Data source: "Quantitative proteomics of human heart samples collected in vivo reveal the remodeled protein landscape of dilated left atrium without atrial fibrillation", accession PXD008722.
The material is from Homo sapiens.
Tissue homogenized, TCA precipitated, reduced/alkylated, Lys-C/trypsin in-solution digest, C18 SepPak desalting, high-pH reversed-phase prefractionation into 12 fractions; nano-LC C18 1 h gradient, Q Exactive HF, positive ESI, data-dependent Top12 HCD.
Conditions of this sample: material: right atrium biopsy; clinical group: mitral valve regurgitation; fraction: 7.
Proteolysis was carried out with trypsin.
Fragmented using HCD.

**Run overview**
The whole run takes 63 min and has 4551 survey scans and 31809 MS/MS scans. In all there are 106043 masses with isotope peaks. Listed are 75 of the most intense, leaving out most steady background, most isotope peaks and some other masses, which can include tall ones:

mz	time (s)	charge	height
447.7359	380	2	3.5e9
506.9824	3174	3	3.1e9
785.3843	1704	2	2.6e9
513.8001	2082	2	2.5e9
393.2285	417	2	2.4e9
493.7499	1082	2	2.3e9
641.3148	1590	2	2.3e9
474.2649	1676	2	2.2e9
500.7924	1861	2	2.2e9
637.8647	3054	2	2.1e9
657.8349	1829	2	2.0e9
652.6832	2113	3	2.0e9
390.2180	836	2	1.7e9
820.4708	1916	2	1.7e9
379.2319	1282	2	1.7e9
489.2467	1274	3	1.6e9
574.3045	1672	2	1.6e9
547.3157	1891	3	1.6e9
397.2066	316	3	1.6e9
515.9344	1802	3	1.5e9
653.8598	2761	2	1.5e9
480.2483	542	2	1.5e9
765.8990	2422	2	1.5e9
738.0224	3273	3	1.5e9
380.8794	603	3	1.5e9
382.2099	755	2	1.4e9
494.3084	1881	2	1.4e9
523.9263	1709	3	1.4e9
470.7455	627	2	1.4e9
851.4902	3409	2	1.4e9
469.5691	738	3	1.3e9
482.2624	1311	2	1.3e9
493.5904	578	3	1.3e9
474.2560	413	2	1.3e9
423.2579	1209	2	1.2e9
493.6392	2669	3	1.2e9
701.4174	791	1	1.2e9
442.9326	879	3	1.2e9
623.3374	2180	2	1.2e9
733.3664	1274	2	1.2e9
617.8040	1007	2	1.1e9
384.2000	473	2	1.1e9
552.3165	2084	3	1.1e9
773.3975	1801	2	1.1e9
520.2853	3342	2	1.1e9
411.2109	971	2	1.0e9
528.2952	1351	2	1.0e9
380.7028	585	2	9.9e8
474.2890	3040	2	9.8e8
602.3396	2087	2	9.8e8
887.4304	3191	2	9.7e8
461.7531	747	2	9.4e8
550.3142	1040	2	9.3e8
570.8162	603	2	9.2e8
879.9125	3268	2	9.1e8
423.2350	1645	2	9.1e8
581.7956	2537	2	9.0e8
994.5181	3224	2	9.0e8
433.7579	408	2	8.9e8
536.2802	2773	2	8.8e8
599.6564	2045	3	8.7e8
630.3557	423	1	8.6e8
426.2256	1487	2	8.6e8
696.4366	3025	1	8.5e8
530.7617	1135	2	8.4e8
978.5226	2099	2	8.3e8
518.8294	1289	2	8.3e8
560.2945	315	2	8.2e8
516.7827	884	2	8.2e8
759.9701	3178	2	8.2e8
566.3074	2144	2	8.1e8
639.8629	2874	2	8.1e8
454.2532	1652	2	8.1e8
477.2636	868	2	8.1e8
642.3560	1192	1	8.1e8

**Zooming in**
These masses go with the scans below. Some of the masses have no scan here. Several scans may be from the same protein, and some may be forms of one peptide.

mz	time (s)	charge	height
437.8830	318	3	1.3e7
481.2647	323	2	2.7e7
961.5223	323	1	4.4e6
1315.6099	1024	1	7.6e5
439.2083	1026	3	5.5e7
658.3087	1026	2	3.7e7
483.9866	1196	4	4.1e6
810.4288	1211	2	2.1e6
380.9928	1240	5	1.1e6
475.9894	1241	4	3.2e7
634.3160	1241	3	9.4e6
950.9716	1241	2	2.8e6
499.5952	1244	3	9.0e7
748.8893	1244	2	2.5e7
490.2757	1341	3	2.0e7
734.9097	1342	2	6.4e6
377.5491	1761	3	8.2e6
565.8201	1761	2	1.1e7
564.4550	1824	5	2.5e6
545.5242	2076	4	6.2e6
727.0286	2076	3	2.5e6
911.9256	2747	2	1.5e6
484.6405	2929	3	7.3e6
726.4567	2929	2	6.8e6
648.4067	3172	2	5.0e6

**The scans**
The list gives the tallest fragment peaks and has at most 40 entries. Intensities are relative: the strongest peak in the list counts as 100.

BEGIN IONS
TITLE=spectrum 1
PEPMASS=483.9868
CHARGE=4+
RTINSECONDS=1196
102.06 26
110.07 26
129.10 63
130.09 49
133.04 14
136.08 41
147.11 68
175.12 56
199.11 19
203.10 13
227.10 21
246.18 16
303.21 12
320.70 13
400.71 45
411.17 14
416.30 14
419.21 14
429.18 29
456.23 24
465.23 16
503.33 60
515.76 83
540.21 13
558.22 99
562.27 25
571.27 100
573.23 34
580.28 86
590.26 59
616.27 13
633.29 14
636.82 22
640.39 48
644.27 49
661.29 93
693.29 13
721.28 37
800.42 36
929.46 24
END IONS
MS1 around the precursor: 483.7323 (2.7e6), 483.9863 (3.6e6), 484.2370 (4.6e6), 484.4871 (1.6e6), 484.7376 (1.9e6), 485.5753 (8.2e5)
Best hit: KEW(diox)NALETEC(cam)HSLKR (fairly high)
From: Sarcolemmal membrane-associated protein (SLMAP, Q14BN4)
Fragment annotation:
175.12: y1+
303.21: y2+
416.30: y3+
503.33: y4+
640.39: y5+
320.70: y5++
800.42: y6+
400.71: y6++
929.46: y7+
465.23: y7++
515.76: y8++
580.28: y9++
636.82: y10++
590.26: b4+
661.29: b5+
456.23: y7-H2O++
571.27: y9-H2O++
573.23: b4-NH3+
644.27: b5-NH3+
633.29: a5+
102.06: imm(E)
110.07: imm(H)
133.04: imm(C(cam))

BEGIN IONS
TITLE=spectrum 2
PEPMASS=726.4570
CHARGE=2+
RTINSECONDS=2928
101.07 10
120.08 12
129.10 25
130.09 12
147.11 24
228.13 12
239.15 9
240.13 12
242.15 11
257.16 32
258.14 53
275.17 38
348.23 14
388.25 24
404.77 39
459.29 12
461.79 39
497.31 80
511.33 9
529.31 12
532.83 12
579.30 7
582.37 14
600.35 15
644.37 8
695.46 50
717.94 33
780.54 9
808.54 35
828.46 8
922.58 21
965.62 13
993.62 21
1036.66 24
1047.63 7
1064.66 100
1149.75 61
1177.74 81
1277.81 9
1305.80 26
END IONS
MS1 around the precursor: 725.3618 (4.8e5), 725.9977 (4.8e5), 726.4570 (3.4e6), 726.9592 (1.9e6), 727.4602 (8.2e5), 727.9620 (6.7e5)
Best hit: RLAAVALINAAIQK (high)
From: Ras GTPase-activating-like protein IQGAP1 (IQGAP1, P46940)
Fragment annotation:
147.11: y1+
275.17: y2+
388.25: y3+
459.29: y4+
644.37: y6+
511.33: b5+
582.37: b6+
695.46: b7+
348.23: b7++
808.54: b8+
404.77: b8++
922.58: b9+
461.79: b9++
993.62: b10+
497.31: b10++
1064.66: b11+
532.83: b11++
1177.74: b12+
1305.80: b13+
129.10: y1-H2O+
130.09: y1-NH3+
257.16: y2-H2O+
258.14: y2-NH3+
1047.63: b11-NH3+
780.54: a8+
965.62: a10+
1036.66: a11+
1149.75: a12+
1277.81: a13+
717.94: precursor-NH3++
228.13: IN internal
242.15: IQ internal
101.07: imm(Q)

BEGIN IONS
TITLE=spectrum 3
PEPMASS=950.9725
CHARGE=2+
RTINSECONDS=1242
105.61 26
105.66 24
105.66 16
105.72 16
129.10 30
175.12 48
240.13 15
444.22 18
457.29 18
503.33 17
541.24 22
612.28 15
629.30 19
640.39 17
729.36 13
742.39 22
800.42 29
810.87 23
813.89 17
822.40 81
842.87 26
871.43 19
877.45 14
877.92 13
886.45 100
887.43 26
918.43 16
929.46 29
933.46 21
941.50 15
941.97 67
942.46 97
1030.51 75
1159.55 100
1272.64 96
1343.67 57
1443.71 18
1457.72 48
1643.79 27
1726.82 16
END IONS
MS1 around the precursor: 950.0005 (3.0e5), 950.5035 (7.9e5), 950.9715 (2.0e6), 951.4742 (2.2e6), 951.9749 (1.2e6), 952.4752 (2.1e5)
Relative to scan 1, this peptide measures about 31.99 Da lighter. Shared peaks include that scan's y1+, y4+, y5+, y6+ and y7+. Moved by the same mass: that scan's b5+ to 629.30.
Best hit: KEWNALETEC(cam)HSLKR (high)
From: Sarcolemmal membrane-associated protein (SLMAP, Q14BN4)
Fragment annotation:
175.12: y1+
503.33: y4+
640.39: y5+
800.42: y6+
929.46: y7+
1030.51: y8+
1159.55: y9+
1272.64: y10+
1343.67: y11+
1457.72: y12+
729.36: y12++
1643.79: y13+
822.40: y13++
444.22: b3+
629.30: b5+
742.39: b6+
871.43: b7+
1726.82: b14+
813.89: y13-NH3++
877.92: y14-H2O++
240.13: b2-H2O+
541.24: b4-NH3+
612.28: b5-NH3+
941.97: precursor-H2O++
942.46: precursor-NH3++

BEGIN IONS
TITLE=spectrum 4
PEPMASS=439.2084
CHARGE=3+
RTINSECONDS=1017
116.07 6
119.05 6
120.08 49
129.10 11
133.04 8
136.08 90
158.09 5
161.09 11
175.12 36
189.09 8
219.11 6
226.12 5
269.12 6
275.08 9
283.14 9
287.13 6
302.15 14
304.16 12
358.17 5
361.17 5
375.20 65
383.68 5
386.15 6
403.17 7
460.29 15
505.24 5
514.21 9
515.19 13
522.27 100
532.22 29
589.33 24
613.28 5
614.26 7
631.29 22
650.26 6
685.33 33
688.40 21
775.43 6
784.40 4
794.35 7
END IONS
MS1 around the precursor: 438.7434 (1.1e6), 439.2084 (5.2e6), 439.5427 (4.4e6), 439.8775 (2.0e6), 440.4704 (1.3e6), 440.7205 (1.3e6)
Best hit: C(cam)NKEVYFAER (high)
From: Cysteine-rich protein 1 (CRIP1, P50238)
Fragment annotation:
175.12: y1+
304.16: y2+
375.20: y3+
522.27: y4+
685.33: y5+
784.40: y6+
275.08: b2+
403.17: b3+
532.22: b4+
631.29: b5+
794.35: b6+
158.09: y1-NH3+
287.13: y2-NH3+
358.17: y3-NH3+
505.24: y4-NH3+
386.15: b3-NH3+
514.21: b4-H2O+
515.19: b4-NH3+
613.28: b5-H2O+
614.26: b5-NH3+
133.04: a1+
219.11: FA internal
120.08: imm(F)
136.08: imm(Y)

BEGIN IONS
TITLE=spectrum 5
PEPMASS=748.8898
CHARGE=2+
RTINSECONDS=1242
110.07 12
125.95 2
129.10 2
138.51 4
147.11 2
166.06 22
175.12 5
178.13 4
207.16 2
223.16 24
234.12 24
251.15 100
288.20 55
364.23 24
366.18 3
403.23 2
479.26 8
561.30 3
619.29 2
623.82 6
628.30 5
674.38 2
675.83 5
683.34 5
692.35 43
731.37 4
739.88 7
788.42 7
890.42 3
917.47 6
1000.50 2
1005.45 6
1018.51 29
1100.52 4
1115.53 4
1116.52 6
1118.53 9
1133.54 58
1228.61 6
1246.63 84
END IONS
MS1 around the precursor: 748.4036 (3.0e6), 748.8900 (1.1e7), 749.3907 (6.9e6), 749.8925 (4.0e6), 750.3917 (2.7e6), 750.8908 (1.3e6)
Best hit: LHIDTENLREEK (high)
From: Sarcolemmal membrane-associated protein (SLMAP, Q14BN4)
Fragment annotation:
147.11: y1+
561.30: y4+
674.38: y5+
788.42: y6+
917.47: y7+
1018.51: y8+
1133.54: y9+
1246.63: y10+
623.82: y10++
692.35: y11++
251.15: b2+
364.23: b3+
479.26: b4+
675.83: b11++
129.10: y1-H2O+
1000.50: y8-H2O+
1115.53: y9-H2O+
1116.52: y9-NH3+
1228.61: y10-H2O+
683.34: y11-H2O++
223.16: a2+
739.88: precursor-H2O++
366.18: HID internal
110.07: imm(H)

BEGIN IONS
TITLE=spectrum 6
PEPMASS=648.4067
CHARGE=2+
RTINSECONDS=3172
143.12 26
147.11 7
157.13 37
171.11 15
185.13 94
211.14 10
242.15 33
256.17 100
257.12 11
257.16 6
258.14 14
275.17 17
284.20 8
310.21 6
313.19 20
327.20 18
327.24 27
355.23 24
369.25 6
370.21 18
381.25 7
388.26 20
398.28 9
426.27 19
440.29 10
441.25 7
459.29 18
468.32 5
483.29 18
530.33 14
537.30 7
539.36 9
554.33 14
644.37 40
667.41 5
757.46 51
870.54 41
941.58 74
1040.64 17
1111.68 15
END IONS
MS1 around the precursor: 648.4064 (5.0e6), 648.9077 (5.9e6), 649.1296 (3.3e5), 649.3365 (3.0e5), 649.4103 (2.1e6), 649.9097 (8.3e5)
Relative to scan 2, this peptide measures about 156.10 Da lighter. Recurring here: scan 2's y1+, y2+, y3+, y4+ and y6+. Moved by the same mass: scan 2's b5+ to 355.23 (b4+ here), b6+ to 426.27 (b5+ here), b7+ to 539.36 (b6+ here).
Best hit: LAAVALINAAIQK (high)
From: Ras GTPase-activating-like protein IQGAP1 (IQGAP1, P46940)
Fragment annotation:
147.11: y1+
275.17: y2+
388.26: y3+
459.29: y4+
530.33: y5+
644.37: y6+
757.46: y7+
870.54: y8+
941.58: y9+
1040.64: y10+
1111.68: y11+
185.13: b2+
256.17: b3+
355.23: b4+
426.27: b5+
539.36: b6+
257.16: y2-H2O+
258.14: y2-NH3+
157.13: a2+
327.24: a4+
398.28: a5+
143.12: AV-CO internal
171.11: AV internal
242.15: IQ internal
257.12: NAA internal
284.20: VAL internal
313.19: AIQ internal
370.21: INAA internal

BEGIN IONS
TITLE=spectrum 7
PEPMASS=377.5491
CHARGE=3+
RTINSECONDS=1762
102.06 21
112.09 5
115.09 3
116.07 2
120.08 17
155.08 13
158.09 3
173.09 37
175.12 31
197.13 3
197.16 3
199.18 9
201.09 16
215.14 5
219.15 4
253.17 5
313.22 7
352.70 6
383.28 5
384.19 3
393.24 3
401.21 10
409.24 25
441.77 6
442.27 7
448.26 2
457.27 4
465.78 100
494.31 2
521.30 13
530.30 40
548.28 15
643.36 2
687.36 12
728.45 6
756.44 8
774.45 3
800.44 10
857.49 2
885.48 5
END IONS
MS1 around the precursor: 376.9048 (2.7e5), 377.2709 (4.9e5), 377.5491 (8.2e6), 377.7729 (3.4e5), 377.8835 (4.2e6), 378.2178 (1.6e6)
Best hit: AELLRFPER (high)
From: Thymidylate kinase (DTYMK, P23919)
Fragment annotation:
175.12: y1+
401.21: y3+
548.28: y4+
352.70: y5++
409.24: y6++
465.78: y7++
530.30: y8++
201.09: b2+
158.09: y1-NH3+
384.19: y3-NH3+
687.36: y5-NH3+
800.44: y6-NH3+
457.27: y7-NH3++
521.30: y8-H2O++
173.09: a2+
383.28: LLR internal
102.06: imm(E)
112.09: imm(R-NH3)
120.08: imm(F)

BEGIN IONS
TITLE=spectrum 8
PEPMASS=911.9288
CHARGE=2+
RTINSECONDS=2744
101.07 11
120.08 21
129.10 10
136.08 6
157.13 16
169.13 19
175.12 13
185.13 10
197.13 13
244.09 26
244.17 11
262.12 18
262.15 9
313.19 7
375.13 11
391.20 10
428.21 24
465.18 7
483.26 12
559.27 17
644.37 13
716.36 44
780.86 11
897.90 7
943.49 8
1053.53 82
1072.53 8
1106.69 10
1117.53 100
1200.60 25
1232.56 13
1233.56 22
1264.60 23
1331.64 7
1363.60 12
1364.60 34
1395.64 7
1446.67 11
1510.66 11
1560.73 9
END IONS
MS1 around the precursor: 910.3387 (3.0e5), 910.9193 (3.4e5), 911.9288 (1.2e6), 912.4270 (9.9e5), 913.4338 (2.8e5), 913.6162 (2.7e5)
Best hit: AIQDMFPNM(ox)DQEVIR (high)
From: Toll-interacting protein (TOLLIP, Q9H0E2)
Fragment annotation:
175.12: y1+
644.37: y5+
1117.53: y9+
1264.60: y10+
1395.64: y11+
1510.66: y12+
185.13: b2+
313.19: b3+
428.21: b4+
1053.53: y9-CH4SO+
1200.60: y10-CH4SO+
1331.64: y11-CH4SO+
1446.67: y12-CH4SO+
157.13: a2+
375.13: QDM internal
101.07: imm(Q)
120.08: imm(F)

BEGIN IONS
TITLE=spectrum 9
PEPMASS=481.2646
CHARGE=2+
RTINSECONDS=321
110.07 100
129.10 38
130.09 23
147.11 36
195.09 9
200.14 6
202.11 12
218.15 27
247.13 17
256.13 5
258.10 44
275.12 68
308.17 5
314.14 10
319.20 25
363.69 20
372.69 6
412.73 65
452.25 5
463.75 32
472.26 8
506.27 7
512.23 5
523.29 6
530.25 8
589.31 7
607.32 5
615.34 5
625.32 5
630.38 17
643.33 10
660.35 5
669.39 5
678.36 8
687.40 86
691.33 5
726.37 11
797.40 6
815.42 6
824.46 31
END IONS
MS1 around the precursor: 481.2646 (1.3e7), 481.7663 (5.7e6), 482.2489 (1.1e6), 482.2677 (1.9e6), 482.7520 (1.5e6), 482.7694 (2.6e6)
Best hit: HHGPTITAK (high)
From: Protein AMBP (AMBP, P02760)
Fragment annotation:
147.11: y1+
218.15: y2+
319.20: y3+
630.38: y6+
687.40: y7+
824.46: y8+
412.73: y8++
275.12: b2+
530.25: b5+
643.33: b6+
372.69: b7++
815.42: b8+
129.10: y1-H2O+
130.09: y1-NH3+
200.14: y2-H2O+
669.39: y7-H2O+
314.14: b3-H2O+
512.23: b5-H2O+
625.32: b6-H2O+
726.37: b7-H2O+
363.69: b7-H2O++
797.40: b8-H2O+
247.13: a2+
615.34: a6+
472.26: precursor-H2O++
195.09: HG internal
256.13: GPT internal
110.07: imm(H)

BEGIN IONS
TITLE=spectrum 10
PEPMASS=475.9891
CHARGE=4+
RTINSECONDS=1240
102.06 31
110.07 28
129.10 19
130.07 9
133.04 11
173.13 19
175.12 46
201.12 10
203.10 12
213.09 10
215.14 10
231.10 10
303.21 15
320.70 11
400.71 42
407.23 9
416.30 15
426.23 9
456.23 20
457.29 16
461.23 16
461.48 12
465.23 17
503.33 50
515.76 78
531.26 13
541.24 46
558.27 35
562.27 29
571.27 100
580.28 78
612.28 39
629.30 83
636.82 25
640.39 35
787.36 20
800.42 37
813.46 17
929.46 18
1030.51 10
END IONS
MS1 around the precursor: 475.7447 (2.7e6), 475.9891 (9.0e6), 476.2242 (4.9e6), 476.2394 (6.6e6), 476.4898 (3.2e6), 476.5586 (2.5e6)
Same neutral mass as scan 3, at another charge and at about the same time. The peaks in common include scan 3's b5+, y1+, y4+, y5+, y6+, y7+ and y8+.
Best hit: KEWNALETEC(cam)HSLKR (high)
From: Sarcolemmal membrane-associated protein (SLMAP, Q14BN4)
Fragment annotation:
175.12: y1+
303.21: y2+
416.30: y3+
503.33: y4+
640.39: y5+
320.70: y5++
800.42: y6+
400.71: y6++
929.46: y7+
465.23: y7++
1030.51: y8+
515.76: y8++
580.28: y9++
636.82: y10++
558.27: b4+
629.30: b5+
456.23: y7-H2O++
571.27: y9-H2O++
541.24: b4-NH3+
612.28: b5-NH3+
173.13: SL-CO internal
201.12: SL internal
203.10: ET-CO internal
213.09: ET-H2O internal
231.10: ET internal
102.06: imm(E)
110.07: imm(H)
133.04: imm(C(cam))

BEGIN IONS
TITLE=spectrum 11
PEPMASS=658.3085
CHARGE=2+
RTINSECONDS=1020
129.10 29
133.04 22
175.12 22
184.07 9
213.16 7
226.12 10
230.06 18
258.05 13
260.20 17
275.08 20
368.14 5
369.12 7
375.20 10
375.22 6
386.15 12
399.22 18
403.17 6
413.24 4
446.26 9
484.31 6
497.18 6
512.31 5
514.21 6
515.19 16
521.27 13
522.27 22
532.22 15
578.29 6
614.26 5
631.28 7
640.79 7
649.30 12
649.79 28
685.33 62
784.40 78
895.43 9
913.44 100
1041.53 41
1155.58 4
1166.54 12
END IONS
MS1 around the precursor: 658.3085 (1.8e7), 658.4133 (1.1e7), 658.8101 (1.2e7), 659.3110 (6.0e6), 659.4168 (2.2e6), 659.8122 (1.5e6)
Same neutral mass as scan 4, in a different charge state and at about the same time. The peaks in common include that scan's b3+, b4+, b5+, y1+, y3+, y4+, y5+ and y6+.
Best hit: C(cam)NKEVYFAER (high)
From: Cysteine-rich protein 1 (CRIP1, P50238)
Fragment annotation:
175.12: y1+
375.20: y3+
522.27: y4+
685.33: y5+
784.40: y6+
913.44: y7+
1041.53: y8+
521.27: y8++
1155.58: y9+
578.29: y9++
275.08: b2+
403.17: b3+
532.22: b4+
631.28: b5+
895.43: y7-H2O+
258.05: b2-NH3+
386.15: b3-NH3+
514.21: b4-H2O+
515.19: b4-NH3+
614.26: b5-NH3+
133.04: a1+
649.30: precursor-H2O++
649.79: precursor-NH3++

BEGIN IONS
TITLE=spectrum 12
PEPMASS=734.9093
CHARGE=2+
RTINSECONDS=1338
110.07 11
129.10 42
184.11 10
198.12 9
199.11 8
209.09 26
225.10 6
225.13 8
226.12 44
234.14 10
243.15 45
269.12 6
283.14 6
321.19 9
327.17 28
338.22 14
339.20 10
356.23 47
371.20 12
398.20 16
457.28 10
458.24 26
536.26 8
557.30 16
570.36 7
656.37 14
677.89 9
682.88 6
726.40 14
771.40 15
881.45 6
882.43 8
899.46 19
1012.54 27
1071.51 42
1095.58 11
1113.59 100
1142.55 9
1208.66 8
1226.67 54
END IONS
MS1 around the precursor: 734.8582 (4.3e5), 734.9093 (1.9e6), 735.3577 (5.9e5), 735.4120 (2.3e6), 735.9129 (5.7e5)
Best hit: NKITLQDVVSHSK (high)
From: Ras GTPase-activating-like protein IQGAP1 (IQGAP1, P46940)
Fragment annotation:
234.14: y2+
371.20: y3+
458.24: y4+
557.30: y5+
656.37: y6+
771.40: y7+
899.46: y8+
1012.54: y9+
1113.59: y10+
1226.67: y11+
677.89: y12++
243.15: b2+
356.23: b3+
457.28: b4+
570.36: b5+
129.10: y1-H2O+
881.45: y8-H2O+
882.43: y8-NH3+
1095.58: y10-H2O+
1208.66: y11-H2O+
225.13: b2-H2O+
226.12: b2-NH3+
338.22: b3-H2O+
339.20: b3-NH3+
726.40: precursor-NH3++
225.10: SH internal
110.07: imm(H)

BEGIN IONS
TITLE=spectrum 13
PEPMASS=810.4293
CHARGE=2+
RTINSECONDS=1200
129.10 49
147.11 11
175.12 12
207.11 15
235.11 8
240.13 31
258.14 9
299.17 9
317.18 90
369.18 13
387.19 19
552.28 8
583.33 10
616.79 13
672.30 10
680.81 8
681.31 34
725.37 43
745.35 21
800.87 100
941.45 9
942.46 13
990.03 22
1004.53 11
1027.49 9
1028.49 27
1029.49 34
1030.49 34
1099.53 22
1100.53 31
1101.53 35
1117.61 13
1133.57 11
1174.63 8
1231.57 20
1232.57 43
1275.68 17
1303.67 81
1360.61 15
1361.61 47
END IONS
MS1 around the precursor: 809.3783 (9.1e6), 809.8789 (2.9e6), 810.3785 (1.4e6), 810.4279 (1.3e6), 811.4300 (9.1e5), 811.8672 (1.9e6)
Best hit: GLP(ox)GPRGPQGALGEP(ox)GK (very low)
From: Collagen alpha-2(VI) chain (COL6A2, P12110), if the peptide is right
Fragment annotation:
147.11: y1+
317.18: y3+
725.37: y15++
1004.53: b11+
1117.61: b12+
1174.63: b13+
1303.67: b14+
129.10: y1-H2O+
299.17: y3-H2O+
1275.68: a14+

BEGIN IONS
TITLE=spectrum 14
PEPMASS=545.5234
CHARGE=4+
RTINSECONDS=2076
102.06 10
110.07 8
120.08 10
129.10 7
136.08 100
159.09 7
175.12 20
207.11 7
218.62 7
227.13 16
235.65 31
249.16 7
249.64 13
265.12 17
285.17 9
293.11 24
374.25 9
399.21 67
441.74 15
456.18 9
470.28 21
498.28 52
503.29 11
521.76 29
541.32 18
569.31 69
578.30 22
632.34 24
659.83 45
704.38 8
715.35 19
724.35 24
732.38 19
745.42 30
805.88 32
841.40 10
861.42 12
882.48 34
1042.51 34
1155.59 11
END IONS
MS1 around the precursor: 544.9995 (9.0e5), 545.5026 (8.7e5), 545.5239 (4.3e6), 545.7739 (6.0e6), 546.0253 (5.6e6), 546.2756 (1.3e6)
Best hit: RQNVAYEYLC(cam)HLEEAKR (high)
From: Ras GTPase-activating-like protein IQGAP1 (IQGAP1, P46940)
Fragment annotation:
175.12: y1+
374.25: y3+
503.29: y4+
632.34: y5+
745.42: y6+
882.48: y7+
441.74: y7++
1042.51: y8+
521.76: y8++
1155.59: y9+
578.30: y9++
659.83: y10++
724.35: y11++
805.88: y12++
841.40: y13++
285.17: b2+
399.21: b3+
498.28: b4+
249.64: b4++
569.31: b5+
732.38: b6+
861.42: b7+
715.35: b6-NH3+
470.28: a4+
541.32: a5+
704.38: a6+
265.12: YE-CO internal
293.11: YE internal
456.18: YEY internal
102.06: imm(E)
110.07: imm(H)
136.08: imm(Y)

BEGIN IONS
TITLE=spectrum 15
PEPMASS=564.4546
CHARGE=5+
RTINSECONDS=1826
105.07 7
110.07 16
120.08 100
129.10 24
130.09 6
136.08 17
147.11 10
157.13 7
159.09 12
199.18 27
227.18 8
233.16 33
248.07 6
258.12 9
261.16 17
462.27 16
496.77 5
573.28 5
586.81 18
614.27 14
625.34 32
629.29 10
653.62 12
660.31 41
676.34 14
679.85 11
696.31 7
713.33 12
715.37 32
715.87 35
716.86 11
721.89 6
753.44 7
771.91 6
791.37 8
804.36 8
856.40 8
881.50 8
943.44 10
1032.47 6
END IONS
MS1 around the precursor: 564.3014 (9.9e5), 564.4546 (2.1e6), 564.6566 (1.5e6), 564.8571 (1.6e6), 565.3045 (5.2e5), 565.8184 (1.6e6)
Best hit: WQQGNVFSC(cam)SVM(ox)HEALHN(deam)HYTQK (medium) or WQQGNVFSC(cam)SVMHEALH(ox)N(deam)HYTQK (very low)
The peaks do not settle the modification site.
From: Immunoglobulin gamma-1 heavy chain (P0DOX5) (or a close relative), if the peptide is right
Fragment annotation for the first candidate:
147.11: y1+
676.34: y5+
791.37: y6+
856.40: y14++
653.62: y16+++
614.27: b5+
713.33: b6+
129.10: y1-H2O+
130.09: y1-NH3+
804.36: y13-NH3++
696.31: b6-NH3+
110.07: imm(H)
120.08: imm(F)
136.08: imm(Y)
159.09: imm(W)

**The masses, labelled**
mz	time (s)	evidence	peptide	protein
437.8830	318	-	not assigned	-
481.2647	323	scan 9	HHGPTITAK	AMBP
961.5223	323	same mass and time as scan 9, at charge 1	HHGPTITAK	AMBP
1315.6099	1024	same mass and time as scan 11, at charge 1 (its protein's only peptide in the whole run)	C(cam)NKEVYFAER	CRIP1 (rests on one peptide)
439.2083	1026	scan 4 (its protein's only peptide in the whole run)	C(cam)NKEVYFAER	CRIP1 (rests on one peptide)
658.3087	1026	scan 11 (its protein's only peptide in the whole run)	C(cam)NKEVYFAER	CRIP1 (rests on one peptide)
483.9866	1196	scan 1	KEW(diox)NALETEC(cam)HSLKR	SLMAP
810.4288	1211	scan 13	GLP(ox)GPRGPQGALGEP(ox)GK (only a guess)	COL6A2, if the peptide is right
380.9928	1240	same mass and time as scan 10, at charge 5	KEWNALETEC(cam)HSLKR	SLMAP
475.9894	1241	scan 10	KEWNALETEC(cam)HSLKR	SLMAP
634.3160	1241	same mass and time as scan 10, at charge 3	KEWNALETEC(cam)HSLKR	SLMAP
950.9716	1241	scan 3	KEWNALETEC(cam)HSLKR	SLMAP
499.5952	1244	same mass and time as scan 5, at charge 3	LHIDTENLREEK	SLMAP
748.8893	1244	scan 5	LHIDTENLREEK	SLMAP
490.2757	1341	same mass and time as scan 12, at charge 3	NKITLQDVVSHSK	IQGAP1
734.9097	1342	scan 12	NKITLQDVVSHSK	IQGAP1
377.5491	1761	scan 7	AELLRFPER	DTYMK
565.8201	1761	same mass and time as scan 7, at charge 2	AELLRFPER	DTYMK
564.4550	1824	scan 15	WQQGNVFSC(cam)SVM(ox)HEALHN(deam)HYTQK (uncertain)	Immunoglobulin gamma-1 heavy chain (P0DOX5) (or a close relative), if the peptide is right
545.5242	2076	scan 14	RQNVAYEYLC(cam)HLEEAKR	IQGAP1
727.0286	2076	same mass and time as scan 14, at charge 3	RQNVAYEYLC(cam)HLEEAKR	IQGAP1
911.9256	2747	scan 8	AIQDMFPNM(ox)DQEVIR	TOLLIP
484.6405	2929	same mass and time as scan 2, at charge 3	RLAAVALINAAIQK	IQGAP1
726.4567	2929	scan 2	RLAAVALINAAIQK	IQGAP1
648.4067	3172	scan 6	LAAVALINAAIQK	IQGAP1

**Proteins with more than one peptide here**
- Scans 1, 3, 5 and 10: 2 peptides of Sarcolemmal membrane-associated protein (SLMAP, Q14BN4). These scans cover residues 555-566 and 664-678 of its 828 residues.
- Scans 2, 6, 12 and 14: 4 peptides of Ras GTPase-activating-like protein IQGAP1 (IQGAP1, P46940). These scans cover residues 36-52, 388-401 and 923-935 of its 1657 residues.